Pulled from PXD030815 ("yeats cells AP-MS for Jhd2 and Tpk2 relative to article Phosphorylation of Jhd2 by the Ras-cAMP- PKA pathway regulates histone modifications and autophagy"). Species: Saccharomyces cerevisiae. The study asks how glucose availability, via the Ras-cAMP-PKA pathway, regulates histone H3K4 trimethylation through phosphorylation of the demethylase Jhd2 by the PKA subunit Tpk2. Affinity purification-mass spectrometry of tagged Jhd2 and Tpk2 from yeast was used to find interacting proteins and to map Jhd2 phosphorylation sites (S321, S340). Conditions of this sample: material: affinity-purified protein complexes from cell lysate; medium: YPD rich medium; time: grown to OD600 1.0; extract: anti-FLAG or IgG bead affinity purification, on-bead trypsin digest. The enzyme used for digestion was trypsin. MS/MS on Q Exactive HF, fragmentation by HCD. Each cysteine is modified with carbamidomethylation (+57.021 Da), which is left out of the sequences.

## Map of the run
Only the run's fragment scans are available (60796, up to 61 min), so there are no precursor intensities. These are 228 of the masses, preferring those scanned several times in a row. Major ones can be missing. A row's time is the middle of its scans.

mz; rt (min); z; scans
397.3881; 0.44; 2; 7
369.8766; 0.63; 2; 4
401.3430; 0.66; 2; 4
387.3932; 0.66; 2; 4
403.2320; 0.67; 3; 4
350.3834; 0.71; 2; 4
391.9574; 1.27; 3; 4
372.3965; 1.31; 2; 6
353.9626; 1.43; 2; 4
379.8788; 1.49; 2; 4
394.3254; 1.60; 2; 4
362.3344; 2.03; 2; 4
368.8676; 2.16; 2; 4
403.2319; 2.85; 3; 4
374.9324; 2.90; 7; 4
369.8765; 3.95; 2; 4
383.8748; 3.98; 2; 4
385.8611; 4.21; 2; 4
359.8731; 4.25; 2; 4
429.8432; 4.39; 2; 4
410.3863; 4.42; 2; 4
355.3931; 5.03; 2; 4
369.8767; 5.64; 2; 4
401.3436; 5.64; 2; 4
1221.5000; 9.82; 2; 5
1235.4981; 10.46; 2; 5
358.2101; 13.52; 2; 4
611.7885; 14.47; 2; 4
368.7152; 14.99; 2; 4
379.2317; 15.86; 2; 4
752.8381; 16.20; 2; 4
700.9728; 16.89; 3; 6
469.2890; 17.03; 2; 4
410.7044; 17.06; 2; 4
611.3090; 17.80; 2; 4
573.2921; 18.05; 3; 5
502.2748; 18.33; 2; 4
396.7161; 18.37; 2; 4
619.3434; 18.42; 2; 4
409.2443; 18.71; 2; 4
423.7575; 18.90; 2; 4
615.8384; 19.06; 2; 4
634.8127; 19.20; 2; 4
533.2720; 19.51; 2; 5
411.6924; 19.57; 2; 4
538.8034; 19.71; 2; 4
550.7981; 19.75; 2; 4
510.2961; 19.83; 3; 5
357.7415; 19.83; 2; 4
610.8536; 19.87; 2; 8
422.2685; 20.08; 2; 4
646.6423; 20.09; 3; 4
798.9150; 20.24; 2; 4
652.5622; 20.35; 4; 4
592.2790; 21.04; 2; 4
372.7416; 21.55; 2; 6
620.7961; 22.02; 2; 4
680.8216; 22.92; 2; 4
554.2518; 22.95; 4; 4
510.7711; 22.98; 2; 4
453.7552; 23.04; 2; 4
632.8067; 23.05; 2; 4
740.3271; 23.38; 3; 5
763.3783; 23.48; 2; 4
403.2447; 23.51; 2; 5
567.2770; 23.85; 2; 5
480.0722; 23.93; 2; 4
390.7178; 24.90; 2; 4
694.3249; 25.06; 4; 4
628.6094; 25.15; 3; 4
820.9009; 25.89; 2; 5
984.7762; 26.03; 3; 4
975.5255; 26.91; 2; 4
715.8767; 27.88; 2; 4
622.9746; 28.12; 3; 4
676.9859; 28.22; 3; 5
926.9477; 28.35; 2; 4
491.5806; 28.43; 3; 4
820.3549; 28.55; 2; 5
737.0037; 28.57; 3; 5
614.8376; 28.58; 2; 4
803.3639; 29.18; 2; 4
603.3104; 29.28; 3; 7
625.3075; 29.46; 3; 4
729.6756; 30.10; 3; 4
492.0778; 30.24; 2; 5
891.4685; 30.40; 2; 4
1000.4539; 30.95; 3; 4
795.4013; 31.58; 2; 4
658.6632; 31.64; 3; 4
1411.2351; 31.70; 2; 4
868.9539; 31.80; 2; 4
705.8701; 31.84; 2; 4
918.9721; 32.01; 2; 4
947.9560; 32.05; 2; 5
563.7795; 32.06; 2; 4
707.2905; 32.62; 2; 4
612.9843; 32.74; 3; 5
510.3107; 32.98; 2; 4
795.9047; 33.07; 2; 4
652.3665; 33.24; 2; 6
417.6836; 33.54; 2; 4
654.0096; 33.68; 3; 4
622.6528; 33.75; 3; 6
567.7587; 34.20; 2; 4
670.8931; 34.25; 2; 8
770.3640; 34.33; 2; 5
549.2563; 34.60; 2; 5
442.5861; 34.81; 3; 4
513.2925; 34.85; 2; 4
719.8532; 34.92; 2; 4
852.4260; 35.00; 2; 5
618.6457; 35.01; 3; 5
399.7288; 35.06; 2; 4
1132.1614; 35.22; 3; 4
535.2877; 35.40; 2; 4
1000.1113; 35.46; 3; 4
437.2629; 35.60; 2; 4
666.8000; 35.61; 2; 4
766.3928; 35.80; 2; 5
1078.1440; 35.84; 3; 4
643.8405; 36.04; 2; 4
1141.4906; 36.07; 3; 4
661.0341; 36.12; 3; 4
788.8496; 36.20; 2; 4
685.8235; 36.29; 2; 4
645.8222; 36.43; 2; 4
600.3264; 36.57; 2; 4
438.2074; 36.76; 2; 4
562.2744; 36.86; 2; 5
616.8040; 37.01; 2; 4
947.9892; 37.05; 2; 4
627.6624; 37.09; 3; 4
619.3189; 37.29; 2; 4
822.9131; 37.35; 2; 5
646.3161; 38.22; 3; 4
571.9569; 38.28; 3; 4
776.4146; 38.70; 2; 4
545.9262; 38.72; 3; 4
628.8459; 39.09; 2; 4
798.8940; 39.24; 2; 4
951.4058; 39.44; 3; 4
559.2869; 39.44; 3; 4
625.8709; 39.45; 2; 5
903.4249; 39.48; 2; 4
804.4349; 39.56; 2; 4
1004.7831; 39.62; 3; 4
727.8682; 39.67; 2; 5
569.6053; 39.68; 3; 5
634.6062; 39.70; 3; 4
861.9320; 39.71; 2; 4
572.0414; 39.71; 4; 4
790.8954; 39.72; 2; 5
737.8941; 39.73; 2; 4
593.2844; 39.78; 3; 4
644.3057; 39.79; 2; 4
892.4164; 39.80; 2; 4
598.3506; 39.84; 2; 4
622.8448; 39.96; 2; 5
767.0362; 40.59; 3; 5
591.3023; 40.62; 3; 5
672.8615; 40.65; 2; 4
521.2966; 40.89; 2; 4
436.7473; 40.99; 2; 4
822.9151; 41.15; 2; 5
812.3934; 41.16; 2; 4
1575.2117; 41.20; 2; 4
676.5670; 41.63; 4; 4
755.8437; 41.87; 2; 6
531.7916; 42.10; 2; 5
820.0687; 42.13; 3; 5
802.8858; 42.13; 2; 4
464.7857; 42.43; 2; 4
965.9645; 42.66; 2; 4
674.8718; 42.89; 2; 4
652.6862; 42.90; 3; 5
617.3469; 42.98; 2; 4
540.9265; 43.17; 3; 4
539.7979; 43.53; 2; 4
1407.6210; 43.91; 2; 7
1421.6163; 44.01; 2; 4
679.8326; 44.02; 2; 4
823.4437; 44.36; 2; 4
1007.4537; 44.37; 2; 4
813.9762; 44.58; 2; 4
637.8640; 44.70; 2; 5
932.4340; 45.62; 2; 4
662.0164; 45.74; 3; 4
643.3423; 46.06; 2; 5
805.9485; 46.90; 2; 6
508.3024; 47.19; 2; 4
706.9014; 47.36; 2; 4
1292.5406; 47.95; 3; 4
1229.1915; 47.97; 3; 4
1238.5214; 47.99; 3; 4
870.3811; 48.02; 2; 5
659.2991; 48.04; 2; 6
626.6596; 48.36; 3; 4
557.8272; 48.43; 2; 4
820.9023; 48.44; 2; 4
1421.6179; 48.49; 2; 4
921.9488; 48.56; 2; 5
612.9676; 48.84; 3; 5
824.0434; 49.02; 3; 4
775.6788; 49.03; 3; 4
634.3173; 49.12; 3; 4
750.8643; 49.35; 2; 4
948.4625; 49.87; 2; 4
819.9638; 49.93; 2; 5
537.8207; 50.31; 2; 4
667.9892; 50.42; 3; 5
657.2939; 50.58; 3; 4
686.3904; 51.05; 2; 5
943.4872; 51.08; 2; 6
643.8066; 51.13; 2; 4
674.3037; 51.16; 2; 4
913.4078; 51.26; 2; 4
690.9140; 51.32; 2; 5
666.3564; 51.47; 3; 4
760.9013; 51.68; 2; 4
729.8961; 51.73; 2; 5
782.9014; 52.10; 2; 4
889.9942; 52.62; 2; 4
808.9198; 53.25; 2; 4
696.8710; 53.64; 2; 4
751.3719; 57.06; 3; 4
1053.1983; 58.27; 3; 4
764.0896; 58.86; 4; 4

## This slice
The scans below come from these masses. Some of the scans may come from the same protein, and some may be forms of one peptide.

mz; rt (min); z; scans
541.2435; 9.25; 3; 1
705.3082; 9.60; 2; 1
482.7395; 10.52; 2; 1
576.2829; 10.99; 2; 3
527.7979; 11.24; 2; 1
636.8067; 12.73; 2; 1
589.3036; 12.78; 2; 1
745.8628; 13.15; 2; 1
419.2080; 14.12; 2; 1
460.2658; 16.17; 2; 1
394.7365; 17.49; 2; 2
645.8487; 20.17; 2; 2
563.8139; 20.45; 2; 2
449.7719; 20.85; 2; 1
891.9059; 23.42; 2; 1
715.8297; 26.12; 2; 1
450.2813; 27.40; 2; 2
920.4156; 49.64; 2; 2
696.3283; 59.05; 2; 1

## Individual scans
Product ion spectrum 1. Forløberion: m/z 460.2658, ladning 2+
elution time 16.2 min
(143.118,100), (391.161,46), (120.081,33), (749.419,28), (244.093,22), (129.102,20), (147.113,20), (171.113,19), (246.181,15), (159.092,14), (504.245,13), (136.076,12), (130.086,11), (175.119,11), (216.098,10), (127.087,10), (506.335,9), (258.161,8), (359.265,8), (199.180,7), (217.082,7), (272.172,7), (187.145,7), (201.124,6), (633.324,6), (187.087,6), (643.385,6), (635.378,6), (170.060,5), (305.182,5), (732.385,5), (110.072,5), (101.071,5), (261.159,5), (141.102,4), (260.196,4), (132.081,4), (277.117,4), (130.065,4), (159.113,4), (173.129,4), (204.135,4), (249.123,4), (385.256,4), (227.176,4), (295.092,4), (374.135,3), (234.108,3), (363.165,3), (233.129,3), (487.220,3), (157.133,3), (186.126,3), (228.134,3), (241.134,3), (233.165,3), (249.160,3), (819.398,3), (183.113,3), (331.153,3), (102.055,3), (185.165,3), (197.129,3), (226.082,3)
Peak identities: y1 +K 147.11; y2 +V 246.18; y3 +I 359.27; y4 +F 506.34; y5 +E 635.38; y6 +N 749.42; b2 +AV 171.11; y1-H2O 129.10; y1-NH3 130.09; a2 143.12; int. NE-CO 216.10; int. NE-H2O 226.08; int. FI-CO 233.17; int. NE 244.09; int. EF-CO 249.12; int. FI 261.16; int. EF 277.12; int. NEF 391.16; int. NEFI 504.25; Imm-E 102.06; Imm-F 120.08
Candidate peptides:
1) AVNEFIVK (99%)

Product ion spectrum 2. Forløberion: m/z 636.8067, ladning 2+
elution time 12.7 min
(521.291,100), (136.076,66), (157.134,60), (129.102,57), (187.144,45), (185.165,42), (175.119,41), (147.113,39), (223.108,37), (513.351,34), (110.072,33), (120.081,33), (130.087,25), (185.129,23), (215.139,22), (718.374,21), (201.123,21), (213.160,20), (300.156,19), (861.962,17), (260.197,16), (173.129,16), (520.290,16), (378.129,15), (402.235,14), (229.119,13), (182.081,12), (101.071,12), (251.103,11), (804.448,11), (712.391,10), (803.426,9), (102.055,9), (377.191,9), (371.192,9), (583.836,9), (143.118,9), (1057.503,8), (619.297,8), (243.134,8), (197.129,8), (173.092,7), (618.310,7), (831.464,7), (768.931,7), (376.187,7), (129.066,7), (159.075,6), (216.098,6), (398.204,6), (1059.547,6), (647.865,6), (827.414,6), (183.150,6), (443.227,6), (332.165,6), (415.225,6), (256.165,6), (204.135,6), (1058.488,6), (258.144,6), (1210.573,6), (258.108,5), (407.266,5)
Peak identities: y1 +K 147.11; y2 +I 260.20; y3 +F 407.27; b2 +SY 251.10; y1-H2O 129.10; y1-NH3 130.09; y6-H2O 712.39; a2 223.11; Imm-Q 101.07; Imm-E 102.06; Imm-H 110.07; Imm-F 120.08; Imm-Y 136.08
Candidate peptides:
1) SYYQEHGFIK picked at isotope +1 (30%)

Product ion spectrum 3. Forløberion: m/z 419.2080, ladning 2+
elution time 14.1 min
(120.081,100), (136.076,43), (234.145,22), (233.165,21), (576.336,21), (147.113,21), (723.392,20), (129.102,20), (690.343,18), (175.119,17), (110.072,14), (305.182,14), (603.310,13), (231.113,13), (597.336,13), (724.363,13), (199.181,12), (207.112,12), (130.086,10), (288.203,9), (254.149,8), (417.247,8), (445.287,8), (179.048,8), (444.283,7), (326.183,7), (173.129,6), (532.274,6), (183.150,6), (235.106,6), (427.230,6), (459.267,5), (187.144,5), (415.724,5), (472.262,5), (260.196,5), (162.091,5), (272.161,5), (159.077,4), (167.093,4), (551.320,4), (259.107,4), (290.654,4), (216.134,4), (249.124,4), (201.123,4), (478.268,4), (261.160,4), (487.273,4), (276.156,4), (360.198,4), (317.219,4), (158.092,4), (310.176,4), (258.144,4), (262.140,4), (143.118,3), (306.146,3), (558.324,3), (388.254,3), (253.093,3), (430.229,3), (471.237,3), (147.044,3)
Peak identities: y1 +R 175.12; y2 +L 288.20; y3 +E 417.25; y4 +D 532.27; y5 +A 603.31; y6 +S 690.34; b2 +FS 235.11; b3 +A 306.15; y1-NH3 158.09; a2 207.11; Imm-F 120.08
Candidate peptides:
1) FSADELR (99%)

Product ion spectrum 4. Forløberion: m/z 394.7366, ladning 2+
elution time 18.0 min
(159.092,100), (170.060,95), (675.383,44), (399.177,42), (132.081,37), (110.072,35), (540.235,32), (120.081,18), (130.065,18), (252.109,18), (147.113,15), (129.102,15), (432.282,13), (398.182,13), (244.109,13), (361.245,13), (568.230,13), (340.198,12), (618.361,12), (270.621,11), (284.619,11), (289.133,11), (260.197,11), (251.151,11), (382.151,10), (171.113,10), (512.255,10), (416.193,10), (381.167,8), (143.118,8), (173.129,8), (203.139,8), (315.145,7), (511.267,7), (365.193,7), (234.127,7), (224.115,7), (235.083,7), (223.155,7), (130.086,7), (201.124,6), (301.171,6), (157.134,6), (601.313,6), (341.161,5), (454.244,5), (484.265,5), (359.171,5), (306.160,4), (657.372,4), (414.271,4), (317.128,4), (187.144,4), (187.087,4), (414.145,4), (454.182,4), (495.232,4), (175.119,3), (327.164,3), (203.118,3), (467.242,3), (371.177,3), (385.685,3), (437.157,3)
Peak identities: y1 +K 147.11; y2 +I 260.20; y3 +T 361.25; y4 +A 432.28; y5 +W 618.36; y6 +G 675.38; b2 +IG 171.11; y1-H2O 129.10; y1-NH3 130.09; y4-H2O 414.27; y5-NH3++ 301.17; y6-H2O 657.37; b5-H2O 511.27; a2 143.12; int. GWA 315.15; int. WAT-H2O 341.16; int. WAT 359.17; int. GWAT 416.19; Imm-W 159.09
Candidate peptides:
1) IGWATIK (99%)

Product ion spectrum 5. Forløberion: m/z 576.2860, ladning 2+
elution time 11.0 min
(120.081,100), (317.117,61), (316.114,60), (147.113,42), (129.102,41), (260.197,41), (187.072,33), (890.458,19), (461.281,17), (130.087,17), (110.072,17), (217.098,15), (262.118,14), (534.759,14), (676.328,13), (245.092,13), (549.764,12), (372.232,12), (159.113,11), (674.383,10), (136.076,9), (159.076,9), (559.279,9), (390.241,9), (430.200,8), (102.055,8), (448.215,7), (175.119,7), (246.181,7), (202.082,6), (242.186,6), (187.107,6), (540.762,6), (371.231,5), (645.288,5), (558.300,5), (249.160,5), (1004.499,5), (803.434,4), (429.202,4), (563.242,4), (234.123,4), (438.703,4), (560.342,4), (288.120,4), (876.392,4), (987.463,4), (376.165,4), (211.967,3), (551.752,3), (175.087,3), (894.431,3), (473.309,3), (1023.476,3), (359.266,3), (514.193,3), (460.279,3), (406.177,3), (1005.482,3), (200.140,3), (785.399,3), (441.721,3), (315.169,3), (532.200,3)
Peak identities: y1 +K 147.11; y2 +V 246.18; y3 +I 359.27; y4 +N 473.31; y5 +S 560.34; y6 +N 674.38; y7 +E 803.43; y8 +S 890.46; y9 +N 1004.50; b2 +FN 262.12; y1-H2O 129.10; y1-NH3 130.09; b2-NH3 245.09; a2 234.12; int. SNI 315.17; Imm-E 102.06; Imm-F 120.08
Candidate peptides:
1) FNSENSNIVK (99%)

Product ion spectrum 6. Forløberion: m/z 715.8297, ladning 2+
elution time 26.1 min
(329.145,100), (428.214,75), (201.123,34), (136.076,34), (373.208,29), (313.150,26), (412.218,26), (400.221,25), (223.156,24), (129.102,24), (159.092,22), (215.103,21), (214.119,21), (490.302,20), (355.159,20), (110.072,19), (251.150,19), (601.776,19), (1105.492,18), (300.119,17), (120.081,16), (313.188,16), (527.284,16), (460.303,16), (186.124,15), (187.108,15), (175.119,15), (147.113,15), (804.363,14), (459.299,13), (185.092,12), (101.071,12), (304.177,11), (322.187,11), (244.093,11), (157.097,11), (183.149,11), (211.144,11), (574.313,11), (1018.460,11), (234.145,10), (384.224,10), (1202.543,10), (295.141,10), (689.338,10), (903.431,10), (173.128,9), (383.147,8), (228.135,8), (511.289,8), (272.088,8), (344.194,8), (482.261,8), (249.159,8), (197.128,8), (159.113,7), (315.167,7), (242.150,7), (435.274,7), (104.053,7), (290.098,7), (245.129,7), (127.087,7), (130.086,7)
Peak identities: y1 +R 175.12; y4 +YVH 574.31; y5 +D 689.34; y6 +D 804.36; y7 +V 903.43; y8 +D 1018.46; y9 +S 1105.49; y10 +P 1202.54; y10++ 601.78; a2 201.12; Imm-H 110.07; Imm-Y 136.08
Candidate peptides:
1) DLPSDVDDYVHR (99%)

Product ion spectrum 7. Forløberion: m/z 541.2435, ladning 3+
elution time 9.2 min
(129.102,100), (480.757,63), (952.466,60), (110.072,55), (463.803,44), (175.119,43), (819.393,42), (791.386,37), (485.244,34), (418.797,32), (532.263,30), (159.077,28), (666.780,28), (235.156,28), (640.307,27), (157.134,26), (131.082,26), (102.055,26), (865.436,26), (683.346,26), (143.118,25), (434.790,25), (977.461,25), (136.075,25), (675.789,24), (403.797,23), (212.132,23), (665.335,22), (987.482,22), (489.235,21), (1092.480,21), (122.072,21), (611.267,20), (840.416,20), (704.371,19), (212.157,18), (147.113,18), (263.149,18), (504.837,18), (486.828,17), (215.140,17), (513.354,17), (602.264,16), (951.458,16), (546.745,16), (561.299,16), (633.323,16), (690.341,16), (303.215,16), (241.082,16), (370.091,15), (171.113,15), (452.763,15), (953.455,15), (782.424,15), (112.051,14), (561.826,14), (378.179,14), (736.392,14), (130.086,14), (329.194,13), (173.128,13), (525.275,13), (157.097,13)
Peak identities: y1 +R 175.12; y2 +K 303.22; y4 +EE 561.30; y5 +E 690.34; y6 +T 791.39; y8 +GE 977.46; y8++ 489.24; y9 +D 1092.48; y9++ 546.75; y10++ +E 611.27; y11++ +E 675.79; b2 +TG 159.08; y10-H2O++ 602.26; y11-H2O++ 666.78; a2 131.08; Imm-E 102.06
Candidate peptides:
1) TGLEEDGETEEEKR (99%)

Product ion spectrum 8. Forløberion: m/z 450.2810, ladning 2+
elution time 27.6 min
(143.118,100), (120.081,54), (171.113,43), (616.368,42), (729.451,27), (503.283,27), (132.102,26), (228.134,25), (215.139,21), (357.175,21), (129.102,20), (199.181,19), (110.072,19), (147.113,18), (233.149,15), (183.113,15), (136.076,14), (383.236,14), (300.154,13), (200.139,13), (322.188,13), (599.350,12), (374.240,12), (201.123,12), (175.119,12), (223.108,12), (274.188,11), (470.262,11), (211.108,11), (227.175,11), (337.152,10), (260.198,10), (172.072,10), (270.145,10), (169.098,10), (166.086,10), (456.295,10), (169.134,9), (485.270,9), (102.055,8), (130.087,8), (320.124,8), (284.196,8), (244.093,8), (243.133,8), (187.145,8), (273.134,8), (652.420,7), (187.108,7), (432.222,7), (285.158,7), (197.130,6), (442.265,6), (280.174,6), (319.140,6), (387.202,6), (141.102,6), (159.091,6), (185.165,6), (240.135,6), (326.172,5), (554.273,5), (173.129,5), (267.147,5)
Peak identities: y1 +K 147.11; y2 +I 260.20; y3 +N 374.24; y4 +E 503.28; y5 +L 616.37; y6 +L 729.45; b2 +GL 171.11; b3 +L 284.20; y1-H2O 129.10; y1-NH3 130.09; y4-H2O 485.27; a2 143.12; int. LEN 357.18; int. LLEN 470.26; Imm-E 102.06
Candidate peptides:
1) GLLLENIK (99%)

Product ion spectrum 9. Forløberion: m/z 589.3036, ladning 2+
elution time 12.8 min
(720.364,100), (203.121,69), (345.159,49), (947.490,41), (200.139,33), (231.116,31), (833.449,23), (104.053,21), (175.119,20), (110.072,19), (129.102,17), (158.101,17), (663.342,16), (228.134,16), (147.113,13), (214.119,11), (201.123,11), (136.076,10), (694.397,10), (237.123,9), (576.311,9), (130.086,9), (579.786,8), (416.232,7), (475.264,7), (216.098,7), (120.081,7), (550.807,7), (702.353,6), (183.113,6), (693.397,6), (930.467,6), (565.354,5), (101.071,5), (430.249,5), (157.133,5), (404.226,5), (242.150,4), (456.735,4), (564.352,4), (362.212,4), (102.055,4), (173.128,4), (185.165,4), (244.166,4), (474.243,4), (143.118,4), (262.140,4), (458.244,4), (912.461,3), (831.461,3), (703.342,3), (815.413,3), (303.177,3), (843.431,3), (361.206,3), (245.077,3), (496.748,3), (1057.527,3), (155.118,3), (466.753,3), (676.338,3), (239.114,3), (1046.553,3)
Peak identities: y1 +R 175.12; y3 +GA 303.18; y4 +T 404.23; y5 +A 475.26; y6 +T 576.31; y7 +S 663.34; y8 +G 720.36; y9 +I 833.45; y10 +N 947.49; y11 +V 1046.55; b2 +MV 231.12; b3 +N 345.16; b4 +I 458.24; b7 +GST 703.34; y8-H2O 702.35; y10-NH3 930.47; a2 203.12; a4 430.25; int. NI-CO 200.14; int. VN 214.12; int. NI 228.13; Imm-M 104.05
Candidate peptides:
1) MVNIGSTATGAR (99%)

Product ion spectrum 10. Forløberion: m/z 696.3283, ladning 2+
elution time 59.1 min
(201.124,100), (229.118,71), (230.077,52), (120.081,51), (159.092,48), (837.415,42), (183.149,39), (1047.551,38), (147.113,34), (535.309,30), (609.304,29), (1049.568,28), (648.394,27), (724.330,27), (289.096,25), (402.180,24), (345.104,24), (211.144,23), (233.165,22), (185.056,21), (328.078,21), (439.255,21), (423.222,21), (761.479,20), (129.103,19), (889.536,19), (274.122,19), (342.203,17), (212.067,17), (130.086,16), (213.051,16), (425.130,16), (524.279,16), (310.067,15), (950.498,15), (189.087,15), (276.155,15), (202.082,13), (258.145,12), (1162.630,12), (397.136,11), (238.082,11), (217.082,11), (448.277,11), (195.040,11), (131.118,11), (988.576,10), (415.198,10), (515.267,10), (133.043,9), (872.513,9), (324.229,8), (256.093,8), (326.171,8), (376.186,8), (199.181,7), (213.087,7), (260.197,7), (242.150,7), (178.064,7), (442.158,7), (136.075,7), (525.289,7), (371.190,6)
Peak identities: y1 +K 147.11; y2 +E 276.16; y3 +F 423.22; y4 +W 609.30; y5 +D 724.33; y6 +L 837.42; y7 +I 950.50; y8 +P 1047.55; y8++ 524.28; b2 +DN 230.08; b3 +D 345.10; b4 +P 442.16; y1-H2O 129.10; y1-NH3 130.09; y2-H2O 258.15; b2-H2O 212.07; b2-NH3 213.05; b3-NH3 328.08; b4-NH3 425.13; a2 202.08; int. PI-CO 183.15; int. LD-CO 201.12; int. PI 211.14; int. DP 213.09; int. LD 229.12; int. PIL 324.23; int. DPI 326.17; int. ILD 342.20; int. LDW 415.20; int. DPIL 439.26; Imm-F 120.08; Imm-W 159.09
Candidate peptides:
1) DNDPILDWFEK (99%)

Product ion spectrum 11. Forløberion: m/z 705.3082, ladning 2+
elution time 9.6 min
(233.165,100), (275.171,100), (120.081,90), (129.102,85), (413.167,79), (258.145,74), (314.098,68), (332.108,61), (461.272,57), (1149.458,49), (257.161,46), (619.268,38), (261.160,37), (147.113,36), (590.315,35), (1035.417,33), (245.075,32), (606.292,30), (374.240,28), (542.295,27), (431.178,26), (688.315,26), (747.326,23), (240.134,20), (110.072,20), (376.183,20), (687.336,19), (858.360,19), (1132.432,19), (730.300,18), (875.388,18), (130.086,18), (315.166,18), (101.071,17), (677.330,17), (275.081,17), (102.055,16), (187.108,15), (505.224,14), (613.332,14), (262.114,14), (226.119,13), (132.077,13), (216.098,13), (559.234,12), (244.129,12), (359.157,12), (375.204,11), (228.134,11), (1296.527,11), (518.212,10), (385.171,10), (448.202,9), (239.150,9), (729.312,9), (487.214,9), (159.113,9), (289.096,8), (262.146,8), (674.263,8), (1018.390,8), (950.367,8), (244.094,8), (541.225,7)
Peak identities: y1 +K 147.11; y3 +ND 376.18; y4 +E 505.22; y5 +N 619.27; y6 +Q 747.33; y7 +Q 875.39; y8 +C 1035.42; y8++ 518.21; y9 +N 1149.46; y10 +F 1296.53; b2 +IF 261.16; b3 +N 375.20; y1-H2O 129.10; y1-NH3 130.09; y2-H2O 244.13; y3-NH3 359.16; y4-H2O 487.21; y6-H2O 729.31; y6-NH3 730.30; y7-NH3 858.36; y8-NH3 1018.39; y9-NH3 1132.43; a2 233.17; Imm-Q 101.07; Imm-E 102.06; Imm-F 120.08
Candidate peptides:
1) IFNCQQNENDK (99%)

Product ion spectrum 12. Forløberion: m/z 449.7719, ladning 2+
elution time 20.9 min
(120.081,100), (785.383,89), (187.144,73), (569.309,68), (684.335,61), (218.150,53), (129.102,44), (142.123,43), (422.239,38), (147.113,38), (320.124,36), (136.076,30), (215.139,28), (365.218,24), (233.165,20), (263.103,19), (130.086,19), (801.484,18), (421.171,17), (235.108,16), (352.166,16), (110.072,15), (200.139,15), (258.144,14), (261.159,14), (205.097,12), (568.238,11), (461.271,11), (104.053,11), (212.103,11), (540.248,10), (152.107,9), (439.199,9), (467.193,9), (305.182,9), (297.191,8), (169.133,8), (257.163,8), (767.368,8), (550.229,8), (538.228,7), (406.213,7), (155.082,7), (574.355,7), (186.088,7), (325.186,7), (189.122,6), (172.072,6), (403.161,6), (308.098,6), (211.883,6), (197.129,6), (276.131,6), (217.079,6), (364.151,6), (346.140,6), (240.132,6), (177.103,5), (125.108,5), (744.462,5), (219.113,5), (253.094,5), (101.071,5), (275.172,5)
Peak identities: y1 +K 147.11; y3 +GT 305.18; y5 +GV 461.27; y6 +I 574.36; y8 +GL 744.46; y9 +G 801.48; b2 +PG 155.08; b3 +G 212.10; b4 +L 325.19; y1-H2O 129.10; y1-NH3 130.09; a4 297.19
Candidate peptides:
1) PGGLIGVGTK (90%)

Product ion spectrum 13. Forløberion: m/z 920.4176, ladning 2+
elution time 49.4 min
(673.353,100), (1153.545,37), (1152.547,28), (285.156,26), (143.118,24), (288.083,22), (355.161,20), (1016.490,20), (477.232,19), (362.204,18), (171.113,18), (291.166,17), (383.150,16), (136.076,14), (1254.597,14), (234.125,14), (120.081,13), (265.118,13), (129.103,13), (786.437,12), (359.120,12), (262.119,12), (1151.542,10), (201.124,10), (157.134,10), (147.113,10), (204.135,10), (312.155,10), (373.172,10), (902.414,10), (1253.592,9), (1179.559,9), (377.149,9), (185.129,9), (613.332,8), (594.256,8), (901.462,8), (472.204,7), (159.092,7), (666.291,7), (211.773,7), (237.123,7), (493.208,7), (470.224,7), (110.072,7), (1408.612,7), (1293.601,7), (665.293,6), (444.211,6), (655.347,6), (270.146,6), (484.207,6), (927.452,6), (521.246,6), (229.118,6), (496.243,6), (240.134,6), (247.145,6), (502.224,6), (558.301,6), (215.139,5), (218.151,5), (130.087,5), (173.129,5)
Peak identities: y1 +K 147.11; y2 +G 204.14; y3 +S 291.17; y4 +A 362.20; y5 +D 477.23; y7 +PV 673.35; y8 +I 786.44; y9 +D 901.46; y10 +D 1016.49; y11 +Y 1179.56; y12 +N 1293.60; b2 +GI 171.11; b3 +N 285.16; y1-H2O 129.10; y1-NH3 130.09; y7-H2O 655.35; a2 143.12; int. DI-CO 201.12; int. DI 229.12; int. NF-CO 234.13; int. NF 262.12; int. PVD 312.16; int. VDAS 373.17; int. NFD 377.15; int. PVDAS 470.22; Imm-F 120.08; Imm-Y 136.08
Candidate peptides:
1) GINFDNYDDIPVDASGK (90%)

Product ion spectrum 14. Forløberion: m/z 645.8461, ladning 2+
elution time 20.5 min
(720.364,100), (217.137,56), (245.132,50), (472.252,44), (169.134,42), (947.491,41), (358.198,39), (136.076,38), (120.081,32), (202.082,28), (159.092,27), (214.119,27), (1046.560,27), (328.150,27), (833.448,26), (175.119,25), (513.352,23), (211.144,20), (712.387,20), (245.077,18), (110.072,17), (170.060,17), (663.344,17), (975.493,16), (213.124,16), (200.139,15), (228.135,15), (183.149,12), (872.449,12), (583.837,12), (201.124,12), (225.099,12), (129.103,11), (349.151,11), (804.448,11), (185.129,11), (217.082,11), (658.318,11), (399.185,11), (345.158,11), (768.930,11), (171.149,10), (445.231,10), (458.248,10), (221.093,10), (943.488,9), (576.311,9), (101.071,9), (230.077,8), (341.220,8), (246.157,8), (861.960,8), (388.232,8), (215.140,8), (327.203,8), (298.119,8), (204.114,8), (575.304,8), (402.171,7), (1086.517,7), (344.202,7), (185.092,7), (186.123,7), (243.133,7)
Compared with scan 9, the neutral mass is about 113.09 Da heavier. Shared peaks include scan 9's y1, y6, y7, y8, y9, y10 and y11. Shifted by that mass: that scan's b2 to 344.20 (b3 here), b3 to 458.25 (b4 here).
Peak identities: y1 +R 175.12; y2 +A 246.16; y6 576.31; y7 +S 663.34; y8 +G 720.36; y9 +I 833.45; y10 +N 947.49; y11 +V 1046.56; b2 +LM 245.13; b3 +V 344.20; b4 +N 458.25; a2 217.14; int. VNI 327.20; int. MVN 345.16
Candidate peptides:
1) LMVNIGSTATGAR (99%)

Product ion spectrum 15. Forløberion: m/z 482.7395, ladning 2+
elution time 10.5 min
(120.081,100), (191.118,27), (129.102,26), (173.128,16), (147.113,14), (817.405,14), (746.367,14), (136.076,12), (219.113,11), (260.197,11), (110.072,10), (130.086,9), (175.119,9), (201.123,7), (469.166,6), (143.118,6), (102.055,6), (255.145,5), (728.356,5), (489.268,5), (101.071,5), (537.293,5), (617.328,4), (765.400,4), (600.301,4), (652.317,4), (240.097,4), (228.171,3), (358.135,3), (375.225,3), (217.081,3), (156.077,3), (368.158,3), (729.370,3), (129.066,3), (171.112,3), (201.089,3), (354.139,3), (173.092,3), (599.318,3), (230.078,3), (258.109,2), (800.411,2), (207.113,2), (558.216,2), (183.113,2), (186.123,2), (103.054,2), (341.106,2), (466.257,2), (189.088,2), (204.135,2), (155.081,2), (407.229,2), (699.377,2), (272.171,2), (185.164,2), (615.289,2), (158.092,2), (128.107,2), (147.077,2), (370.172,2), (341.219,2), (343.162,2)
Peak identities: y1 +K 147.11; y2 +L 260.20; y3 +D 375.23; y4 +N 489.27; y5 +Q 617.33; y6 +E 746.37; y7 +A 817.41; b2 +FA 219.11; y1-H2O 129.10; y1-NH3 130.09; y5-H2O 599.32; y5-NH3 600.30; y6-H2O 728.36; a2 191.12; int. AE-CO 173.09; int. AE 201.09; int. ND 230.08; int. EQ-H2O 240.10; int. EQ 258.11; int. NDL 343.16; int. QND 358.14; Imm-Q 101.07; Imm-E 102.06; Imm-F 120.08
Candidate peptides:
1) FAEQNDLK (99%)

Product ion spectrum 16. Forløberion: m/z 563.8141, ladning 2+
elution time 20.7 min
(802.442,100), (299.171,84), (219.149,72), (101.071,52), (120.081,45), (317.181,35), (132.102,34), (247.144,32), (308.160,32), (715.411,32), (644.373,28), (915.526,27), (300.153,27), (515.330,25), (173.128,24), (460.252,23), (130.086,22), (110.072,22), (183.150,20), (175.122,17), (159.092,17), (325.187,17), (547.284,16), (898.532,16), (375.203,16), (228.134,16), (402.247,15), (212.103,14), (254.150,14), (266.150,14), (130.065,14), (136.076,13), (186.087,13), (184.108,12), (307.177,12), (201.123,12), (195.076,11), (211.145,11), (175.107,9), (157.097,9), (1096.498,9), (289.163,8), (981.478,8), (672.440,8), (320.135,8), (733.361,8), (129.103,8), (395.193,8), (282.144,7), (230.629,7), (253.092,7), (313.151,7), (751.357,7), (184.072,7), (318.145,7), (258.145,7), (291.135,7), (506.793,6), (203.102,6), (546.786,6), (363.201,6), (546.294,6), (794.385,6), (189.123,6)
Peak identities: y1 +R 175.12; y2 +N 289.16; y3 +I 402.25; y4 +I 515.33; y5 +E 644.37; y6 +A 715.41; y7 +S 802.44; y8 +L 915.53; y9++ +P 506.79; b2 +NP 212.10; b3 +L 325.19; b2-NH3 195.08; b3-H2O 307.18; b3-NH3 308.16; b4-NH3 395.19; a2 184.11
Candidate peptides:
1) NPLSAEIINR (99%)

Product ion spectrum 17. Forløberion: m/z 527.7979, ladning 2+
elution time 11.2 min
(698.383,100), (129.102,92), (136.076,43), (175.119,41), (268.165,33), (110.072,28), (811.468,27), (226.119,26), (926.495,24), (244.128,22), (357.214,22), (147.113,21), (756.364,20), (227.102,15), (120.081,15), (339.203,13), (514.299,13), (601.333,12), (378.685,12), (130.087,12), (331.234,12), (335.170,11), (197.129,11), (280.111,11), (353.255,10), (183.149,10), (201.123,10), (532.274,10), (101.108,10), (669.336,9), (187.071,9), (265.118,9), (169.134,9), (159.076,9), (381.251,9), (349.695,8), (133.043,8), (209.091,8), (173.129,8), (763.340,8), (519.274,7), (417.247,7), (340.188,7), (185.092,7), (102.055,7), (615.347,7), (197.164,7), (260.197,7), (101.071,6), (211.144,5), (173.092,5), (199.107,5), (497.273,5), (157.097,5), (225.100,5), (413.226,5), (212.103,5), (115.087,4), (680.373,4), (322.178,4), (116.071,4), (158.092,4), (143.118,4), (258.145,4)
Peak identities: y1 +R 175.12; y3 +IE 417.25; y4 +P 514.30; y5 +S 601.33; y6 +P 698.38; y6++ 349.70; y7 +L 811.47; y8 +D 926.50; b2 +KD 244.13; b3 +L 357.21; y1-NH3 158.09; y4-NH3 497.27; y6-H2O 680.37; b2-H2O 226.12; b2-NH3 227.10; b3-H2O 339.20; b3-NH3 340.19; a1 101.11; Imm-E 102.06
Candidate peptides:
1) KDLPSPIER (99%)

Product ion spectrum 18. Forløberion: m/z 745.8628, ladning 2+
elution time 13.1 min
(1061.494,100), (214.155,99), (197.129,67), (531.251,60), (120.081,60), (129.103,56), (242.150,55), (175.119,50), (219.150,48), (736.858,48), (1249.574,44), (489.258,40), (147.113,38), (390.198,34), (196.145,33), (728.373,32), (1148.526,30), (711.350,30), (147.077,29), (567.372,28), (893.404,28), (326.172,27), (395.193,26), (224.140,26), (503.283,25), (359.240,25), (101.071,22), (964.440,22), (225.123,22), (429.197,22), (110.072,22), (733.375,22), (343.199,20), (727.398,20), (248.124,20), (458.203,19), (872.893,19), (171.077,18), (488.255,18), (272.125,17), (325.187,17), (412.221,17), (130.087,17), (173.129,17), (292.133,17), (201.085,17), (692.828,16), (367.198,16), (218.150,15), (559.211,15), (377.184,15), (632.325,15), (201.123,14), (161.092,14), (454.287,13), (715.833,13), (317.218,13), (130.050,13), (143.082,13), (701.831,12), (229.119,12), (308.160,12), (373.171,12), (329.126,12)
Peak identities: y1 +K 147.11; y3 +NE 390.20; y4 +I 503.28; y5 +E 632.33; y6 +T 733.38; y7 +C 893.40; y8 +A 964.44; y9 +P 1061.49; y9++ 531.25; y10 +S 1148.53; y11 +T 1249.57; b2 +QL 242.15; b3 +T 343.20; y1-H2O 129.10; y1-NH3 130.09; y3-NH3 373.17; b2-H2O 224.14; b2-NH3 225.12; b3-H2O 325.19; b3-NH3 326.17; b4-H2O 412.22; a1 101.07; a2 214.16; prec-H2O++ 736.86; int. PAC 329.13
Candidate peptides:
1) QLTSPACTEINEK (99%)

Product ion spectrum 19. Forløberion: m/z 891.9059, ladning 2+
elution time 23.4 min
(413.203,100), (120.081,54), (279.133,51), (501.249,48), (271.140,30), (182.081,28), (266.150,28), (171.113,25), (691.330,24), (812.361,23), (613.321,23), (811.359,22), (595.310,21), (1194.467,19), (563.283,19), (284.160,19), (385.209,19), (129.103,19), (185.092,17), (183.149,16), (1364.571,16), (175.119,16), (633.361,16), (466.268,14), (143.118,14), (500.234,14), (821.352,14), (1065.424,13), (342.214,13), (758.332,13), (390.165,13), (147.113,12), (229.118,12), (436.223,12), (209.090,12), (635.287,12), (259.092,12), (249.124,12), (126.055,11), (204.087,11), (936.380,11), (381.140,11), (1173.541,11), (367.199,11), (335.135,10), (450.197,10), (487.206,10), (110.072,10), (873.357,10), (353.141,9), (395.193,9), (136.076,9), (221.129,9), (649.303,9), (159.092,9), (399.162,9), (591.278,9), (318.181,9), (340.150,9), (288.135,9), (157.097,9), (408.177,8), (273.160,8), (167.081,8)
Peak identities: y1 +K 147.11; y5 635.29; y7 +GE 821.35; y8 +D 936.38; y9 +E 1065.42; y10 +E 1194.47; y12 +GL 1364.57; b2 +VA 171.11; b3 +F 318.18; y1-H2O 129.10; a2 143.12; Imm-F 120.08
Candidate peptides:
1) VAFTGLEEDGETEEEK (90%)

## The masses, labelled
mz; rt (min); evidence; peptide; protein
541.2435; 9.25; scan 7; TGLEEDGETEEEKR; GCD11
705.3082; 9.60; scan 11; IFNCQQNENDK; SRP1
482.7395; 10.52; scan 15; FAEQNDLK; GCD11
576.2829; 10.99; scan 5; FNSENSNIVK; DED1
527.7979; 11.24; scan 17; KDLPSPIER; -
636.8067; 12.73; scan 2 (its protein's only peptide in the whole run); SYYQEHGFIK picked at isotope +1 (only a guess); ARN1, if the peptide is right (rests on one peptide)
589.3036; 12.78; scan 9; MVNIGSTATGAR; GCD11
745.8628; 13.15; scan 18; QLTSPACTEINEK; GCD11
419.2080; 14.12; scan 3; FSADELR; SRP1
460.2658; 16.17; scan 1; AVNEFIVK; GCD11
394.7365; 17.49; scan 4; IGWATIK; GCD11
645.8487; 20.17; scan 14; LMVNIGSTATGAR; GCD11
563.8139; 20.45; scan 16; NPLSAEIINR; GCD11
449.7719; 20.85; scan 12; PGGLIGVGTK; GCD11
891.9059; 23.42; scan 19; VAFTGLEEDGETEEEK; GCD11
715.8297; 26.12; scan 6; DLPSDVDDYVHR; DED1
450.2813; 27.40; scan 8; GLLLENIK; DED1
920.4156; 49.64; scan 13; GINFDNYDDIPVDASGK; DED1
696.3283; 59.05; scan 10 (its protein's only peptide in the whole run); DNDPILDWFEK; ARN1 (rests on one peptide)

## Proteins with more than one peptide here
- Scans 1, 4, 7, 9, 12, 14, 15, 16, 18 and 19: 10 peptides of Eukaryotic translation initiation factor 2 subunit gamma (GCD11, P32481). These scans cover residues 49-65, 88-97, 293-300, 381-388, 392-401, 462-474, 486-498 and 512-518 of its 527 residues.
- Scans 3 and 11: 2 peptides of Importin subunit alpha (SRP1, Q02821). These scans cover residues 27-33 and 486-496 of its 542 residues.
- Scans 5, 6, 8 and 13: 4 peptides of ATP-dependent RNA helicase DED1 (DED1, P06634). These scans cover residues 119-135, 151-158, 475-486 and 503-512 of its 604 residues.